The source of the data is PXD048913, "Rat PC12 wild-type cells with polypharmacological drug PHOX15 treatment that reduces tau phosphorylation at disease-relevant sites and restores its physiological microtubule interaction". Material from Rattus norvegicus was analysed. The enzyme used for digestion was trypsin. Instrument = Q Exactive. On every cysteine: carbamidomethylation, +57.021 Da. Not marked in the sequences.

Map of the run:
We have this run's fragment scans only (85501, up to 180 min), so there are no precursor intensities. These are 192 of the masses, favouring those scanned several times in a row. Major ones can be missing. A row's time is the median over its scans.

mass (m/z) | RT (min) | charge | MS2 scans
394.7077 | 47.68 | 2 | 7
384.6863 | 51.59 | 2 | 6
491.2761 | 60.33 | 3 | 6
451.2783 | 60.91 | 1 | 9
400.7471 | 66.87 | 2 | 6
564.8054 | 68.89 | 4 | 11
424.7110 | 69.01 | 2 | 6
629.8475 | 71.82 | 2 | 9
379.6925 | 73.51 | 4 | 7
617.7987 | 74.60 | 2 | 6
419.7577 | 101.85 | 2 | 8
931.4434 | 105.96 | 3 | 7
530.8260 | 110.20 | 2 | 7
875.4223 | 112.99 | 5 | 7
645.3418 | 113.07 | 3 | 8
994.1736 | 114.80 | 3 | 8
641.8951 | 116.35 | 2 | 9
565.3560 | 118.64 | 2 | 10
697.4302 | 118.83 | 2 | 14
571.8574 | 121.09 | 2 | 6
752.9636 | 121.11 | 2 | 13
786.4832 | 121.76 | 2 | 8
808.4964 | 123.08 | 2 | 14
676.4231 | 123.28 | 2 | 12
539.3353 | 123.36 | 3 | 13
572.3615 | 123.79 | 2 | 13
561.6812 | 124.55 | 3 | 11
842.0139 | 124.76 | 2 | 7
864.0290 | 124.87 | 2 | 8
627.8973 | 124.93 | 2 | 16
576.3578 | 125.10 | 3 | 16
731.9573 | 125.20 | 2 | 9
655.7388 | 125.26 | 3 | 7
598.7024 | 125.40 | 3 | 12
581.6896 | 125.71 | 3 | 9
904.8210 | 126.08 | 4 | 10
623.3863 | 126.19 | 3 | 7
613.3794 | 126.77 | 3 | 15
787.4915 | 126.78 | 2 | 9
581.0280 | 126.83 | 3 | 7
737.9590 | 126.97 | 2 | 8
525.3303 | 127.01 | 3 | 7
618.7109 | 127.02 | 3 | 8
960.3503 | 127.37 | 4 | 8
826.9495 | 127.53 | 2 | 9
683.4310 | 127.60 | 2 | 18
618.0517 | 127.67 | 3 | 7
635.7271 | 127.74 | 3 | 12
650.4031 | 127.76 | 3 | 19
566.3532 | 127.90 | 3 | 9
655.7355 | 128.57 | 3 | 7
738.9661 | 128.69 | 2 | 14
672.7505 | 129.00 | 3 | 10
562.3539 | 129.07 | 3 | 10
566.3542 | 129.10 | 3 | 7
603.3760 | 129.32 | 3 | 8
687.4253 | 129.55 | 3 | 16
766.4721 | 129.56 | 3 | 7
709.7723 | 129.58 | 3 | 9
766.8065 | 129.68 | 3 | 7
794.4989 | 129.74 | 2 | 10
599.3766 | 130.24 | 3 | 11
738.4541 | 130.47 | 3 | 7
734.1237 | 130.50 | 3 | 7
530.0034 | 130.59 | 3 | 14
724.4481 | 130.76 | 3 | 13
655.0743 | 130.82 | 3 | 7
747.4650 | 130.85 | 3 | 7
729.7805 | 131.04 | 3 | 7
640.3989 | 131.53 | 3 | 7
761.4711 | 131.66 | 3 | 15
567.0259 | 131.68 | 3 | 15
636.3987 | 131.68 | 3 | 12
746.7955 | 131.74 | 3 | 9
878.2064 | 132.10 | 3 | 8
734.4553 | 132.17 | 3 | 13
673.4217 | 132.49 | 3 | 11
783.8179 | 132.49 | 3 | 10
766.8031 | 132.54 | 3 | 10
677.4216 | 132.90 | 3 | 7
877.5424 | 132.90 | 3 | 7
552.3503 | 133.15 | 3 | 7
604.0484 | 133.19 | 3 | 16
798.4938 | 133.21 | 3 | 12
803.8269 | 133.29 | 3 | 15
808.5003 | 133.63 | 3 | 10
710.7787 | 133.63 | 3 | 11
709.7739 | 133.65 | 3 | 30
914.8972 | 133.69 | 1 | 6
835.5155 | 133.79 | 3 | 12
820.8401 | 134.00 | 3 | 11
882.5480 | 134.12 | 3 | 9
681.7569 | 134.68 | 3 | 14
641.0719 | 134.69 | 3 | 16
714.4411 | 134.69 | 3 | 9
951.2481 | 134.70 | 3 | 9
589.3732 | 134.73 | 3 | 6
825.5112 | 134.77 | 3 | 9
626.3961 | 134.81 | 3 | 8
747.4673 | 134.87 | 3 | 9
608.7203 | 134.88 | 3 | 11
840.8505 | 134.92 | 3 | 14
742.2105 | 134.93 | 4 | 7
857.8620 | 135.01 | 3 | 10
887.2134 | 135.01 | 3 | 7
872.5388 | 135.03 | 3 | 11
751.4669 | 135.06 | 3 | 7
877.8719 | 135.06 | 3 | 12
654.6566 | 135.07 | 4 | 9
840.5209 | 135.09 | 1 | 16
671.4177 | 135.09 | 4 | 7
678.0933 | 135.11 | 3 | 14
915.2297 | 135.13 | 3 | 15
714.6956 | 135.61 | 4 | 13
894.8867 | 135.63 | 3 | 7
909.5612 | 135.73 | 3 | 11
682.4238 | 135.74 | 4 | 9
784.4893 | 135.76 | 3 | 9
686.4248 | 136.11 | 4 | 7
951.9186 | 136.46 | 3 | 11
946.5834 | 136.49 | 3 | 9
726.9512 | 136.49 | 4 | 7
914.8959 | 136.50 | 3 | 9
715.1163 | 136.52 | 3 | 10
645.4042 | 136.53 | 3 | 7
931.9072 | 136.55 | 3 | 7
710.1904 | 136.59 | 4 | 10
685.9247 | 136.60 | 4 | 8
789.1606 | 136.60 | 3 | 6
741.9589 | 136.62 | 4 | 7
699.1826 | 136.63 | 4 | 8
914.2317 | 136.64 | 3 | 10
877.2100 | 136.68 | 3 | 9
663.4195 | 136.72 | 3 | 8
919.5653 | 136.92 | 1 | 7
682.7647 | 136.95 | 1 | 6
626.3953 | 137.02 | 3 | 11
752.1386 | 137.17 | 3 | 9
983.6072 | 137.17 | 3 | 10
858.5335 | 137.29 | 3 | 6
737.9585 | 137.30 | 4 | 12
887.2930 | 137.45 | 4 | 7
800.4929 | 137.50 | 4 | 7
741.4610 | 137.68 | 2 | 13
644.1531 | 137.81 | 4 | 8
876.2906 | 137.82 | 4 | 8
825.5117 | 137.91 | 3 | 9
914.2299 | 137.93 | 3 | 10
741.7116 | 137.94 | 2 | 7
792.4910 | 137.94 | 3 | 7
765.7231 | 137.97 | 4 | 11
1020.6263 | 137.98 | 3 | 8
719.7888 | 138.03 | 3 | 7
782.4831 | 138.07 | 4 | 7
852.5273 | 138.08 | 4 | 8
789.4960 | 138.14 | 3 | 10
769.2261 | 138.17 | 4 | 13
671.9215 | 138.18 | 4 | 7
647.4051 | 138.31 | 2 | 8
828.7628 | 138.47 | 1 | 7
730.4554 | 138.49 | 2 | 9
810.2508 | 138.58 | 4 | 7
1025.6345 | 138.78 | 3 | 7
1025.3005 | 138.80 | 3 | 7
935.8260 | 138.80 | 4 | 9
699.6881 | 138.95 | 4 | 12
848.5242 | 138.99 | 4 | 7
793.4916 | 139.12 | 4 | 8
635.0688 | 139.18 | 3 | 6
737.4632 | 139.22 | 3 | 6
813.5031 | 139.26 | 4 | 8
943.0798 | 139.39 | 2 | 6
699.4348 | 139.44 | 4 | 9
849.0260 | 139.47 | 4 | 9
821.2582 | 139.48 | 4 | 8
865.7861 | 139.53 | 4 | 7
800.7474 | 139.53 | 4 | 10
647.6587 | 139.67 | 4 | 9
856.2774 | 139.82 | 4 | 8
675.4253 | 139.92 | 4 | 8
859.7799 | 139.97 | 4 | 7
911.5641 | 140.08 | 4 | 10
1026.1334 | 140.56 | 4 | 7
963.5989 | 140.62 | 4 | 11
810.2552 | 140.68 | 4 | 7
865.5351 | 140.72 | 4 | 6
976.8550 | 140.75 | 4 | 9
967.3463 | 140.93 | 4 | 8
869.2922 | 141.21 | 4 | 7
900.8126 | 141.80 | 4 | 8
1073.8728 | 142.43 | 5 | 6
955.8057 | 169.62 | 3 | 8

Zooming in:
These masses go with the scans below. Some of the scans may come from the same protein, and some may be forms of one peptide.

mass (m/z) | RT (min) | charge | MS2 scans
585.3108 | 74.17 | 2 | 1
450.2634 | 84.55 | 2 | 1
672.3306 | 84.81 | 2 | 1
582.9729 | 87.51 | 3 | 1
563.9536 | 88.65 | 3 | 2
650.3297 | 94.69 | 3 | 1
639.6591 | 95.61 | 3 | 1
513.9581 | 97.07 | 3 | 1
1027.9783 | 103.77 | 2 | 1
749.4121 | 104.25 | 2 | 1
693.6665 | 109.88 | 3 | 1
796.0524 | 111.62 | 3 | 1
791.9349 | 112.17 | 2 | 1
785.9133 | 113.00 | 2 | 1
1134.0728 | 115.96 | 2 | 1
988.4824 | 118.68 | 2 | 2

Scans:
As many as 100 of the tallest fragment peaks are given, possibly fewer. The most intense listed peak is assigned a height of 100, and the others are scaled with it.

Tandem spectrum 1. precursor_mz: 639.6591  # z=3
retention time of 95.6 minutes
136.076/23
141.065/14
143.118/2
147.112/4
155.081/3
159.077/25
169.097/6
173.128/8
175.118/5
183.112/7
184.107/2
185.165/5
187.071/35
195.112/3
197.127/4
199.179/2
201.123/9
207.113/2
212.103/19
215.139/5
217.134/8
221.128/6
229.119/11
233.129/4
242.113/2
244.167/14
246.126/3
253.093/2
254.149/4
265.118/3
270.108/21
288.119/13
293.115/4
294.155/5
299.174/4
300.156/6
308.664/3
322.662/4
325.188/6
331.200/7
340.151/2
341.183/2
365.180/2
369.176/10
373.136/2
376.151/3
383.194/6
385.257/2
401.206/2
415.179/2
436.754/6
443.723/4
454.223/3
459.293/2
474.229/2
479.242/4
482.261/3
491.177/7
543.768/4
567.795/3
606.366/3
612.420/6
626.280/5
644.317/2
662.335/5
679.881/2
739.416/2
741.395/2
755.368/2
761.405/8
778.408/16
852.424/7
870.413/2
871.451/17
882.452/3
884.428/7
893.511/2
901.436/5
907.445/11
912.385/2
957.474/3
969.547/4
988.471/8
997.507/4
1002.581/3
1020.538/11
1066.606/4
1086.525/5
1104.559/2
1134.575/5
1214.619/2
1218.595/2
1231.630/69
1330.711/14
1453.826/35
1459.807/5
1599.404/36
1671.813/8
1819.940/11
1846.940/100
Best hit: GELDATVPNLEGDFKSPK
Probability correct: 99%
Annotated peaks: 147.112 = y1+, 244.167 = y2+, 331.200 = y3+, 459.293 = y4+, 606.366 = y5+, 778.408 = y7+, 907.445 = y8+, 454.223 = y8++, 1020.538 = y9+, 1134.575 = y10+, 567.795 = y10++, 1231.630 = y11+, 1330.711 = y12+, 187.071 = b2+, 300.156 = b3+, 415.179 = b4+, 1214.619 = y11-NH3+, 159.077 = a2+, 270.108 = DAT-H2O internal, 288.119 = DAT internal, 325.188 = PNL internal, 401.206 = LDAT internal, 626.280 = PNLEGD internal

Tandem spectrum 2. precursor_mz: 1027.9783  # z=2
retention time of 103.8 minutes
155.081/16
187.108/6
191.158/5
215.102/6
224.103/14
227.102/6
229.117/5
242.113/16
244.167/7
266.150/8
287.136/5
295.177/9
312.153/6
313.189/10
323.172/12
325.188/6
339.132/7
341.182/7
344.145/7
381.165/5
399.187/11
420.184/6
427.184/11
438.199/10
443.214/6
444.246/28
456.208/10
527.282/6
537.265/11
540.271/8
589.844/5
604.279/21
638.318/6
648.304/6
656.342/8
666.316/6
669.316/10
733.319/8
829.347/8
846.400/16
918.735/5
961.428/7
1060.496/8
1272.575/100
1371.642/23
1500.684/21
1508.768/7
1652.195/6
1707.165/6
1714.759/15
Best hit: GPSVDVEVPDVDLECPEAK
Probability correct: 99%
Annotated peaks: 444.246 = y4+, 604.279 = y5+, 733.319 = y6+, 846.400 = y7+, 961.428 = y8+, 1060.496 = y9+, 1272.575 = y11+, 1371.642 = y12+, 1500.684 = y13+, 155.081 = b2+, 242.113 = b3+, 341.182 = b4+, 456.208 = b5+, 224.103 = b3-H2O+, 323.172 = b4-H2O+, 438.199 = b5-H2O+, 537.265 = b6-H2O+, 313.189 = a4+, 187.108 = SV internal, 215.102 = VD internal, 227.102 = PE internal, 229.117 = VE internal, 312.153 = VPD internal, 344.145 = DVE internal, 399.187 = PSVD internal, 427.184 = PDVD internal, 443.214 = VDVE internal

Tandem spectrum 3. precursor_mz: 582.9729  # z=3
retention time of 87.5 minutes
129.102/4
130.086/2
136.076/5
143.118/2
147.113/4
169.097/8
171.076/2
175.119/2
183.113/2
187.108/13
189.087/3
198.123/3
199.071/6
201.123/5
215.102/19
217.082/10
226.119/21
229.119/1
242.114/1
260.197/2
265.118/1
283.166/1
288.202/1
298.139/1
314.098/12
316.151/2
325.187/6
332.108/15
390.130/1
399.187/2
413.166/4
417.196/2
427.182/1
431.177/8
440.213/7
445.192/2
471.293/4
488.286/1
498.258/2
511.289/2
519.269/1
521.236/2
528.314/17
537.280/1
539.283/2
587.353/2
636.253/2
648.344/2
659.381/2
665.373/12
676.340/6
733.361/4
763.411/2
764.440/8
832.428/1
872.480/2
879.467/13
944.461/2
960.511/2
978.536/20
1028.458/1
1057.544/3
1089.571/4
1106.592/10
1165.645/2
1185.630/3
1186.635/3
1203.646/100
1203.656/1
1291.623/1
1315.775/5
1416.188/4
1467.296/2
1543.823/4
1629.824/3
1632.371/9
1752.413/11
Best hit: VDTDIPQVDVHGPNLK
Probability correct: 99%
Annotated peaks: 147.113 = y1+, 260.197 = y2+, 471.293 = y4+, 528.314 = y5+, 665.373 = y6+, 764.440 = y7+, 879.467 = y8+, 978.536 = y9+, 1106.592 = y10+, 1203.646 = y11+, 215.102 = b2+, 316.151 = b3+, 431.177 = b4+, 129.102 = y1-H2O+, 130.086 = y1-NH3+, 511.289 = y5-NH3+, 648.344 = y6-NH3+, 1089.571 = y10-NH3+, 1185.630 = y11-H2O+, 1629.824 = y15-H2O+, 298.139 = b3-H2O+, 413.166 = b4-H2O+, 187.108 = a2+, 189.087 = DT-CO internal, 198.123 = PQ-CO internal, 199.071 = DT-H2O internal, 201.123 = DI-CO internal, 217.082 = DT internal, 226.119 = PQ internal, 229.119 = DI internal, 314.098 = DTD-H2O internal, 325.187 = PQV internal, 332.108 = DTD internal, 440.213 = PQVD internal, 445.192 = DTDI internal, 539.283 = PQVDV internal, 676.340 = PQVDVH internal, 1186.635 = y11-H2O+ iso1

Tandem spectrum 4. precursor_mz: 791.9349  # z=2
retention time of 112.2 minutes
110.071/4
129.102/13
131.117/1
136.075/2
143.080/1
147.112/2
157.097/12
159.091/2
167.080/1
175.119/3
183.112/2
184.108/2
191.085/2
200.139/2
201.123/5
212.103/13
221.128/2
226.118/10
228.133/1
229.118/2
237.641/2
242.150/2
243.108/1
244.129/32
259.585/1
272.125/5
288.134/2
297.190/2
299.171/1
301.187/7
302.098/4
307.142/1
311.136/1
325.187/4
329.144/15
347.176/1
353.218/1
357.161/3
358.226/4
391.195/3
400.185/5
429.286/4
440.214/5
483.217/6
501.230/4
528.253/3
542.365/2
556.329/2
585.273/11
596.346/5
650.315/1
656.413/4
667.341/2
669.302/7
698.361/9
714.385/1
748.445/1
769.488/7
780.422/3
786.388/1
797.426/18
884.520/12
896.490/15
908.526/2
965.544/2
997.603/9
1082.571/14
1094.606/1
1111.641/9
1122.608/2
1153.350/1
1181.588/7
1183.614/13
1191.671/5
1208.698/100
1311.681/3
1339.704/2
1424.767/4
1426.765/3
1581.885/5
Best hit: (+43.01)-ISMPNIDLNLKGPK
Probability correct: 85%
Annotated peaks: 147.112 = y1+, 301.187 = y3+, 429.286 = y4+, 542.365 = y5+, 656.413 = y6+, 769.488 = y7+, 884.520 = y8+, 997.603 = y9+, 1111.641 = y10+, 556.329 = y10++, 1208.698 = y11+, 1426.765 = y13+, 157.097 = b1+, 244.129 = b2+, 1339.704 = b12+, 1191.671 = y11-NH3+, 226.118 = b2-H2O+, 357.161 = b3-H2O+, 129.102 = a1+, 347.176 = a3+, 184.108 = PN-CO internal, 200.139 = NI-CO internal, 201.123 = ID-CO internal, 212.103 = PN internal, 228.133 = NI internal, 229.118 = ID internal, 325.187 = PNI internal, 440.214 = PNID internal, 667.341 = PNIDLN internal

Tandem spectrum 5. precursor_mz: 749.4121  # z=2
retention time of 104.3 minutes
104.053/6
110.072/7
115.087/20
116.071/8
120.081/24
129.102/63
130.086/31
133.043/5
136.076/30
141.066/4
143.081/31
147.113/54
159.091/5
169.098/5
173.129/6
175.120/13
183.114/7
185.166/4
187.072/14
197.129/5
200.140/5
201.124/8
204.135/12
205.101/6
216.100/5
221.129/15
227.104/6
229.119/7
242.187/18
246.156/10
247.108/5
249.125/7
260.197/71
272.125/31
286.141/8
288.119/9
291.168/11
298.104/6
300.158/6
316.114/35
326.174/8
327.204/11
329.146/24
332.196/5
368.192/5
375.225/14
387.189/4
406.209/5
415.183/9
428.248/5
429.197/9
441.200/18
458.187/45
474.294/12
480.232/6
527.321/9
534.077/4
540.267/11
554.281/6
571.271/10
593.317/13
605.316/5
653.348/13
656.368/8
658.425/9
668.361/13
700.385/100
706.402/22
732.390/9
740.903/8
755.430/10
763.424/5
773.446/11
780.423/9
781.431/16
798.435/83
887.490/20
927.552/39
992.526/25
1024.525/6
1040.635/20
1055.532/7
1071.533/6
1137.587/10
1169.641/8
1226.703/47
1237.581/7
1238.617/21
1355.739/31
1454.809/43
Best hit: (+43.01)-VEGEIKVPEVDIK
Probability correct: 90%
Annotated peaks: 147.113 = y1+, 260.197 = y2+, 375.225 = y3+, 474.294 = y4+, 700.385 = y6+, 927.552 = y8+, 1040.635 = y9+, 1226.703 = y11+, 1355.739 = y12+, 143.081 = b1+, 272.125 = b2+, 329.146 = b3+, 458.187 = b4+, 571.271 = b5+, 798.435 = b7+, 1024.525 = b9+, 1238.617 = b11+, 129.102 = y1-H2O+, 130.086 = y1-NH3+, 242.187 = y2-H2O+, 780.423 = b7-H2O+, 115.087 = a1+, 740.903 = p-NH3++, 187.072 = EG internal, 197.129 = VP internal, 201.124 = EV-CO internal, 227.104 = PE internal, 229.119 = EV internal, 298.104 = EGE-H2O internal, 300.158 = GEI internal, 316.114 = EGE internal, 428.248 = GEIK internal, 429.197 = EGEI internal, 441.200 = PEVD internal, 554.281 = PEVDI internal

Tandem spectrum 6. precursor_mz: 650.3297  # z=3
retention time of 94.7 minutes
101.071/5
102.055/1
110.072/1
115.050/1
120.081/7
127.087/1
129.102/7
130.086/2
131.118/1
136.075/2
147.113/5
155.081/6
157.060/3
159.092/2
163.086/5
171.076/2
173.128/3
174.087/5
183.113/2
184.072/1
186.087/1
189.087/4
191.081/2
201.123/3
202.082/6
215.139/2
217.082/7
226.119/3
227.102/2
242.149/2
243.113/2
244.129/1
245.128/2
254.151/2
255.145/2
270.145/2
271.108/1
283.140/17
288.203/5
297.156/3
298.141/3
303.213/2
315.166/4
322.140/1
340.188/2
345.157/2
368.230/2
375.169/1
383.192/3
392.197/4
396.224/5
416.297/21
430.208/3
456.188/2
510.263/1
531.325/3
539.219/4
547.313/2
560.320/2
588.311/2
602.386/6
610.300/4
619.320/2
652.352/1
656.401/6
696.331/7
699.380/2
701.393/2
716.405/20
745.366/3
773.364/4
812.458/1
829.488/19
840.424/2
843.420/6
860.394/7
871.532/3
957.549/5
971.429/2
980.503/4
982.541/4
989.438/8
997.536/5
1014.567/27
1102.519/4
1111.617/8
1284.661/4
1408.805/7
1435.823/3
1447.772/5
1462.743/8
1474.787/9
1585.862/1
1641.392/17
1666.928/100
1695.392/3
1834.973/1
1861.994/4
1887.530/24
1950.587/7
Best hit: TDISAPGVEVHGPEWNLK
Probability correct: 90%
Annotated peaks: 147.113 = y1+, 560.320 = y4+, 980.503 = y8+, 217.082 = b2+, 129.102 = y1-H2O+, 130.086 = y1-NH3+, 189.087 = a2+, 102.055 = immonium E, 110.072 = immonium H, 159.092 = immonium W

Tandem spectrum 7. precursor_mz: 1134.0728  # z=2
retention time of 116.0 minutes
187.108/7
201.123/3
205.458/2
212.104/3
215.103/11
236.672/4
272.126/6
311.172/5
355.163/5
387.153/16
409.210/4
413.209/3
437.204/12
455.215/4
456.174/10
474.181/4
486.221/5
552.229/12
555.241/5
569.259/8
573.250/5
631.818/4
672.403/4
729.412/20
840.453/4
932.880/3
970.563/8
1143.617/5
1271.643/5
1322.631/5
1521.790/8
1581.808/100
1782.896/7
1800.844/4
Best hit: GDVDVSIPNVEGDLQGPSLDIK
Probability correct: 90%
Annotated peaks: 672.403 = y6+, 729.412 = y7+, 970.563 = y9+, 1271.643 = y12+, 1581.808 = y15+, 272.126 = b3+, 387.153 = b4+, 486.221 = b5+, 573.250 = b6+, 840.453 = y8-NH3+, 555.241 = b6-H2O+, 187.108 = VS internal, 201.123 = SI internal, 212.104 = PN internal, 215.103 = DV internal, 311.172 = PNV internal

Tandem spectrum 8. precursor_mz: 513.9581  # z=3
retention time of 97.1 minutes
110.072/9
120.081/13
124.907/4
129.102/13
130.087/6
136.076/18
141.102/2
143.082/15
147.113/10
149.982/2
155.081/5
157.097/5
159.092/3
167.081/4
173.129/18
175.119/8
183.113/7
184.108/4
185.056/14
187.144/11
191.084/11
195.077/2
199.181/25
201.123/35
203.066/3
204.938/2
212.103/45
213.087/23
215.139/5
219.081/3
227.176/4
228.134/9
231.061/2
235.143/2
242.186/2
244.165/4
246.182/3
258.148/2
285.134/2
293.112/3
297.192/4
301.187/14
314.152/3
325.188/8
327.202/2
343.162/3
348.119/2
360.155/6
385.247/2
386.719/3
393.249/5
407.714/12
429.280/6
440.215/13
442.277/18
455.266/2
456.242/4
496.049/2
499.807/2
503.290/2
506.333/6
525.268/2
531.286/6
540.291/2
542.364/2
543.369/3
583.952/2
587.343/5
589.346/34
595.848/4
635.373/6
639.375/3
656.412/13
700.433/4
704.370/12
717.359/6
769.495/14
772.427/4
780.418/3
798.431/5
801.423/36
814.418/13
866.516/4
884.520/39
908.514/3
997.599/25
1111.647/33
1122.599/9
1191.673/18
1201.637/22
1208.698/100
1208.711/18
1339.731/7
Relative to scan 4, this peptide measures about 43.00 Da lighter. Recurring here: scan 4's y4+, y5+, y6+, y7+, y8+, y9+, y10+ and y11+. Moved by the same mass: scan 4's b2+ to 201.123.
Best hit: ISMPNIDLNLKGPK
Probability correct: 99%
Annotated peaks: 147.113 = y1+, 244.165 = y2+, 301.187 = y3+, 429.280 = y4+, 542.364 = y5+, 656.412 = y6+, 769.495 = y7+, 385.247 = y7++, 884.520 = y8+, 997.599 = y9+, 1111.647 = y10+, 1208.698 = y11+, 1339.731 = y12+, 201.123 = b2+, 129.102 = y1-H2O+, 130.087 = y1-NH3+, 639.375 = y6-NH3+, 866.516 = y8-H2O+, 1191.673 = y11-NH3+, 595.848 = y11-H2O++, 183.113 = b2-H2O+, 314.152 = b3-H2O+, 173.129 = a2+, 325.188 = PNI internal, 343.162 = NID internal, 440.215 = PNID internal, 456.242 = NIDL internal

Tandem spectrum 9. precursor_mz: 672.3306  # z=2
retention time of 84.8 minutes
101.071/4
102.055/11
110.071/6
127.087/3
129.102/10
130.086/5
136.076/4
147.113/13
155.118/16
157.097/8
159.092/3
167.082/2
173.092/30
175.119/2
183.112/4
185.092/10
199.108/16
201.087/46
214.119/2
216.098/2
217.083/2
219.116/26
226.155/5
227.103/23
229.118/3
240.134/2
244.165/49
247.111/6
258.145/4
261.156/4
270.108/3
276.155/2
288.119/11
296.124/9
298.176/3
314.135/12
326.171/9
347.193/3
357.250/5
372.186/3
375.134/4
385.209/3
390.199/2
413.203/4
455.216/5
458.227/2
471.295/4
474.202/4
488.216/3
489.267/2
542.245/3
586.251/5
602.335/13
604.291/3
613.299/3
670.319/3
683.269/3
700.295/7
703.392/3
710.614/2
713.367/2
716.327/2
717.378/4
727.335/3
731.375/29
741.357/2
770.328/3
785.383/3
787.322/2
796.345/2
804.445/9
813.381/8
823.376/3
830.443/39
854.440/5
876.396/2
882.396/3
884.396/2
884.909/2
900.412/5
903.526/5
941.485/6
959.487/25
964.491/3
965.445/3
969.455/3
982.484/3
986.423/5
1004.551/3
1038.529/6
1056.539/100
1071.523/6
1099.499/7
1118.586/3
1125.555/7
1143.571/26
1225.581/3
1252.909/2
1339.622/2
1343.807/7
Best hit: AESPEVEMNLPK
Probability correct: 99%
Annotated peaks: 147.113 = y1+, 244.165 = y2+, 357.250 = y3+, 471.295 = y4+, 602.335 = y5+, 731.375 = y6+, 830.443 = y7+, 959.487 = y8+, 1056.539 = y9+, 1143.571 = y10+, 201.087 = b2+, 288.119 = b3+, 129.102 = y1-H2O+, 130.086 = y1-NH3+, 226.155 = y2-H2O+, 713.367 = y6-H2O+, 941.485 = y8-H2O+, 1038.529 = y9-H2O+, 1125.555 = y10-H2O+, 270.108 = b3-H2O+, 173.092 = a2+, 157.097 = SP-CO internal, 167.082 = SP-H2O internal, 185.092 = SP internal, 199.108 = PE-CO internal, 217.083 = ES internal, 227.103 = PE internal, 229.118 = EV internal, 296.124 = ESP-H2O internal, 314.135 = ESP internal, 326.171 = PEV internal, 375.134 = EMN internal, 413.203 = SPEV internal, 455.216 = PEVE internal, 474.202 = VEMN internal, 488.216 = EMNL internal, 586.251 = PEVEM internal, 700.295 = PEVEMN internal, 102.055 = immonium E

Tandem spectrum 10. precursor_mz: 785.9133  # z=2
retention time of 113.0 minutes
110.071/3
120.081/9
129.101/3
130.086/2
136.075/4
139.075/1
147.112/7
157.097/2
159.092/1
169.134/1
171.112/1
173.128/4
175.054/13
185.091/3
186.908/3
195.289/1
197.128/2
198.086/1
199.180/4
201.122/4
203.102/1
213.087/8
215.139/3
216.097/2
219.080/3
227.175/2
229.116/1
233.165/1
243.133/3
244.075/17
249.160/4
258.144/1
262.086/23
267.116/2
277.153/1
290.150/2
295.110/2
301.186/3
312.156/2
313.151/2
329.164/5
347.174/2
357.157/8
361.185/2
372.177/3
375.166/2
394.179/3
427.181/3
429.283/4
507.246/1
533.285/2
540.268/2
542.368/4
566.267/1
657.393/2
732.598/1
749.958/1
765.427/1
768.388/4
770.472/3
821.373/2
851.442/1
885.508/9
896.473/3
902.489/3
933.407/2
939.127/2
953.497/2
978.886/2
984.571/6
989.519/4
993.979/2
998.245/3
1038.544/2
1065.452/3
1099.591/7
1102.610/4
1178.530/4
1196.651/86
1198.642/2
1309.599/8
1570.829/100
Best hit: (+43.01)-MSLPDVDLDLKGPK
Probability correct: 85%
Annotated peaks: 147.112 = y1+, 301.186 = y3+, 429.283 = y4+, 542.368 = y5+, 657.393 = y6+, 770.472 = y7+, 885.508 = y8+, 984.571 = y9+, 1099.591 = y10+, 1196.651 = y11+, 175.054 = b1+, 262.086 = b2+, 375.166 = b3+, 129.101 = y1-H2O+, 130.086 = y1-NH3+, 244.075 = b2-H2O+, 357.157 = b3-H2O+, 347.174 = a3+, 173.128 = SL-CO internal, 185.091 = PD-CO internal, 201.122 = SL internal, 213.087 = PD internal, 229.116 = DL internal, 312.156 = PDV internal, 427.181 = PDVD internal, 540.268 = PDVDL internal

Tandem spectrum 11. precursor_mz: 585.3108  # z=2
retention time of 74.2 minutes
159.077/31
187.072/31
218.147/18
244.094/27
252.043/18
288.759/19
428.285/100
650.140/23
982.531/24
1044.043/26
Best hit: GEGADVNVPLAK
Probability correct: 90%
Annotated peaks: 218.147 = y2+, 428.285 = y4+, 187.072 = b2+, 244.094 = b3+, 159.077 = a2+

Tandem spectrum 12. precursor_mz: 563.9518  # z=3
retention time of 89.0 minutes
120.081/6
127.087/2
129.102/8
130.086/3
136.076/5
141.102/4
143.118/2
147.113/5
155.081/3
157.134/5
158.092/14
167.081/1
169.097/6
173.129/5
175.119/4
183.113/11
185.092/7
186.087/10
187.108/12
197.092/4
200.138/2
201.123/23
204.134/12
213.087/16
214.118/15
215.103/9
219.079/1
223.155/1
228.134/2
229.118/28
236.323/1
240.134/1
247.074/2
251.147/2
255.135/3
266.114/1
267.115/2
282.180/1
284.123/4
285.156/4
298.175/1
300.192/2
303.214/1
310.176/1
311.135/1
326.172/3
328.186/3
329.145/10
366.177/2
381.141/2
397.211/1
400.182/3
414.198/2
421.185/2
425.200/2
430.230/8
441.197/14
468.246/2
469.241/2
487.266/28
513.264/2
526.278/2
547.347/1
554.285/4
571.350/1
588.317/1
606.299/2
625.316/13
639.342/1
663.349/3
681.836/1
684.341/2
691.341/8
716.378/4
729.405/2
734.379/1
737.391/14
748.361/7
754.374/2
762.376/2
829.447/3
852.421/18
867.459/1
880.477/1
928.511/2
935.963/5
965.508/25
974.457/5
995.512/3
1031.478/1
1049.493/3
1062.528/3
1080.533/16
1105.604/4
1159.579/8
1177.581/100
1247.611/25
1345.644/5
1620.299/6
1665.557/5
Best hit: LDVNAPDIDIHGPEGK
Probability correct: 99%
Annotated peaks: 147.113 = y1+, 204.134 = y2+, 430.230 = y4+, 737.391 = y7+, 852.421 = y8+, 965.508 = y9+, 1080.533 = y10+, 1177.581 = y11+, 681.836 = y13++, 229.118 = b2+, 328.186 = b3+, 513.264 = b5+, 129.102 = y1-H2O+, 130.086 = y1-NH3+, 187.108 = y2-NH3+, 469.241 = y5-H2O+, 606.299 = y6-H2O+, 1062.528 = y10-H2O+, 1159.579 = y11-H2O+, 1345.644 = y13-NH3+, 310.176 = b3-H2O+, 425.200 = b4-NH3+, 201.123 = a2+, 300.192 = a3+, 127.087 = GP-CO internal, 141.102 = AP-CO internal, 155.081 = GP internal, 158.092 = NA-CO internal, 169.097 = AP internal, 185.092 = PD-CO internal, 186.087 = NA internal, 213.087 = PD internal, 214.118 = VN internal, 215.103 = DV internal, 284.123 = APD internal, 285.156 = VNA internal, 326.172 = PDI internal, 329.145 = DVN internal, 366.177 = DIH internal, 397.211 = APDI internal, 400.182 = DVNA internal, 421.185 = HGPE internal, 441.197 = PDID internal, 554.285 = PDIDI internal, 691.341 = PDIDIH internal

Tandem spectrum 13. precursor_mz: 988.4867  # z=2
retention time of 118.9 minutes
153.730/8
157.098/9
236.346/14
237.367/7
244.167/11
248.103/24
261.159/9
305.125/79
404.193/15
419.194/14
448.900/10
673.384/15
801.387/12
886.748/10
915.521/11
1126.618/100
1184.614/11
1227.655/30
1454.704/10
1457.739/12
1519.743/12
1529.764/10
Best hit: (+43.01)-GFGVDTETPNLEGTLTGPK
Probability correct: 90%
Annotated peaks: 244.167 = y2+, 673.384 = y7+, 915.521 = y9+, 1126.618 = y11+, 1227.655 = y12+, 1457.739 = y14+, 248.103 = b2+, 305.125 = b3+, 404.193 = b4+, 157.098 = GV internal, 419.194 = FGVD internal

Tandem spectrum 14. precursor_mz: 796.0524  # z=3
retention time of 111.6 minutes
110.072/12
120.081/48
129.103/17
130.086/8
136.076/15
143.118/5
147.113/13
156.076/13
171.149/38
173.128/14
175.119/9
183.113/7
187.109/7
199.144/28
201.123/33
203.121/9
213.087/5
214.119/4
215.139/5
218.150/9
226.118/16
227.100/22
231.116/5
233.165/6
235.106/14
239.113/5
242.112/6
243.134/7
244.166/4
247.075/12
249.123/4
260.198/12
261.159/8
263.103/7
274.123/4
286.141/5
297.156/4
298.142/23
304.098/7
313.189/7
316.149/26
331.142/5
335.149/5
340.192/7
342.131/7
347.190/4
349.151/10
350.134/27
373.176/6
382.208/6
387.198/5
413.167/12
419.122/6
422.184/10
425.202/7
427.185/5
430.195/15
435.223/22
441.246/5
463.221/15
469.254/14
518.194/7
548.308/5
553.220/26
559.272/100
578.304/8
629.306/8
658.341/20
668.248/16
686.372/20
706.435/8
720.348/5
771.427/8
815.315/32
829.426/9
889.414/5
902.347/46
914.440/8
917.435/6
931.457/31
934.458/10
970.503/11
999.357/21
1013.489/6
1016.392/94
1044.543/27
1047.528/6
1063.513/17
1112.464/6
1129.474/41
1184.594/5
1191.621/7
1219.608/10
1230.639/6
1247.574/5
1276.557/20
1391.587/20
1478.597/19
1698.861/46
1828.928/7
Best hit: GDMDVAVPEIEGEMKVPDVDIK
Probability correct: 90%
Annotated peaks: 147.113 = y1+, 260.198 = y2+, 686.372 = y6+, 1230.639 = y11+, 1698.861 = y15+, 304.098 = b3+, 419.122 = b4+, 518.194 = b5+, 129.103 = y1-H2O+, 130.086 = y1-NH3+, 578.304 = y10-H2O++
Likely co-fragmented peptide: ISDFLNSFDMSCR (2+), giving 175.119 = y1+, 201.123 = b2+, 316.149 = b3+, 335.149 = y2+, 422.184 = y3+, 463.221 = b4+, 553.220 = y4+, 668.248 = y5+, 815.315 = y6+, 902.347 = y7+, 1016.392 = y8+, 1129.474 = y9+, 1478.597 = y12+

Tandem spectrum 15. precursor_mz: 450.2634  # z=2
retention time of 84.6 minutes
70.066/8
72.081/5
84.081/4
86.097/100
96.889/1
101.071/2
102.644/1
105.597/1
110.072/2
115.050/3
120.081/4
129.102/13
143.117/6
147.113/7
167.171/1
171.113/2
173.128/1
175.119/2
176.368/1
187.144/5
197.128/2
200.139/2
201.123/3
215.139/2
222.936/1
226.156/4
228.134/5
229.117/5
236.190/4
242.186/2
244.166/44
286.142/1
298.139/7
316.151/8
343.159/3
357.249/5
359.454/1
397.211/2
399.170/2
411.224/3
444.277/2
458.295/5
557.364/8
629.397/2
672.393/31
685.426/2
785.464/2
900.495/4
Best hit: GGIDVTLPK
Probability correct: 99%
Annotated peaks: 147.113 = y1+, 244.166 = y2+, 357.249 = y3+, 458.295 = y4+, 557.364 = y5+, 672.393 = y6+, 785.464 = y7+, 115.050 = b2+, 228.134 = b3+, 343.159 = b4+, 129.102 = y1-H2O+, 226.156 = y2-H2O+, 200.139 = a3+, 143.117 = GI-CO internal, 171.113 = GI internal, 173.128 = VT-CO internal, 187.144 = TL-CO internal, 197.128 = TL-H2O internal, 201.123 = VT internal, 215.139 = TL internal, 229.117 = ID internal, 298.139 = DVT-H2O internal, 316.151 = DVT internal, 70.066 = immonium P, 72.081 = immonium V, 84.081 = immonium K-NH3, 86.097 = immonium L/I

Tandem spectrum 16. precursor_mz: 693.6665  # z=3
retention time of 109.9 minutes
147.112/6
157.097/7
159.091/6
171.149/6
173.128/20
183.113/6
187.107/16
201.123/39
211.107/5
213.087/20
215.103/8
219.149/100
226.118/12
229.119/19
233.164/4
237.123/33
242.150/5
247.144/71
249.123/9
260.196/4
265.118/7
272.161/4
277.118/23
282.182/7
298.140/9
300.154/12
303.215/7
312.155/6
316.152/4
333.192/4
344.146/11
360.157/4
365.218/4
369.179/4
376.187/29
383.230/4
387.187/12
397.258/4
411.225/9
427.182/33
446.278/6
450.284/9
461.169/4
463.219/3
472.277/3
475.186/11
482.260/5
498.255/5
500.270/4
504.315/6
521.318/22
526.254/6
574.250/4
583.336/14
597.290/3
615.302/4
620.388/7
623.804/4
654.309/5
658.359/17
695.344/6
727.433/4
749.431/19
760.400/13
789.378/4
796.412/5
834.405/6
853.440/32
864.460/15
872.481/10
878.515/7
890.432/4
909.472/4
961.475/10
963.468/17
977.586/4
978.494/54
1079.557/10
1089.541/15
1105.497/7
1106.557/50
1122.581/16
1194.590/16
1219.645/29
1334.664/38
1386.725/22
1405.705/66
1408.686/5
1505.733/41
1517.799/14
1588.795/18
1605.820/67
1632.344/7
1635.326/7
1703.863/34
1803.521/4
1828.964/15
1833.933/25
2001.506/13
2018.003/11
Best hit: MDIDVPDVDVQGPDWHLK
Probability correct: 90%
Annotated peaks: 147.112 = y1+, 260.196 = y2+, 397.258 = y3+, 583.336 = y4+, 1079.557 = y9+, 1194.590 = y10+, 1408.686 = y12+, 1505.733 = y13+, 360.157 = b3+, 475.186 = b4+, 574.250 = b5+, 963.468 = y8-NH3+, 159.091 = immonium W

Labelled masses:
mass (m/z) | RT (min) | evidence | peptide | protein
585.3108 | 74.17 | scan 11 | GEGADVNVPLAK | Ahnak
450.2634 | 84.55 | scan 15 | GGIDVTLPK | Ahnak
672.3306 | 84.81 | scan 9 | AESPEVEMNLPK | Ahnak
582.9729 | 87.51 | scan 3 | VDTDIPQVDVHGPNLK | Ahnak
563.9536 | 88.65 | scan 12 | LDVNAPDIDIHGPEGK | Ahnak
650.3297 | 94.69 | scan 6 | TDISAPGVEVHGPEWNLK | Ahnak
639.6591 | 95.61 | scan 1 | GELDATVPNLEGDFKSPK | Ahnak
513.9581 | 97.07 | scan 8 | ISMPNIDLNLKGPK | Ahnak
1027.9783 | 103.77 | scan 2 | GPSVDVEVPDVDLECPEAK | Ahnak
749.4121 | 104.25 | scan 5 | (+43.01)-VEGEIKVPEVDIK | Ahnak
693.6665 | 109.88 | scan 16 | MDIDVPDVDVQGPDWHLK | Ahnak
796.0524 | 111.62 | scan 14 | GDMDVAVPEIEGEMKVPDVDIK | Ahnak
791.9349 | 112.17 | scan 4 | (+43.01)-ISMPNIDLNLKGPK | Ahnak
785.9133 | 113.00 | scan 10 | (+43.01)-MSLPDVDLDLKGPK | Ahnak
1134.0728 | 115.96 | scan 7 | GDVDVSIPNVEGDLQGPSLDIK | Ahnak
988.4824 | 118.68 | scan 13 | (+43.01)-GFGVDTETPNLEGTLTGPK | Ahnak

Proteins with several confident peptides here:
- Scans 1, 2, 3, 4, 5, 6, 7, 8, 9, 10, 11, 12, 13, 14, 15 and 16: 15 peptides of AHNAK nucleoprotein (Ahnak, A0ABK0LFP9). These scans cover residues 575-593, 622-630, 647-664, 675-686, 763-778, 922-933, 1097-1110, 1371-1383, 1474-1487, 1490-1511, 1961-1979, 2670-2691, 2695-2710, 2866-2883 and 3019-3036 of its 5678 residues.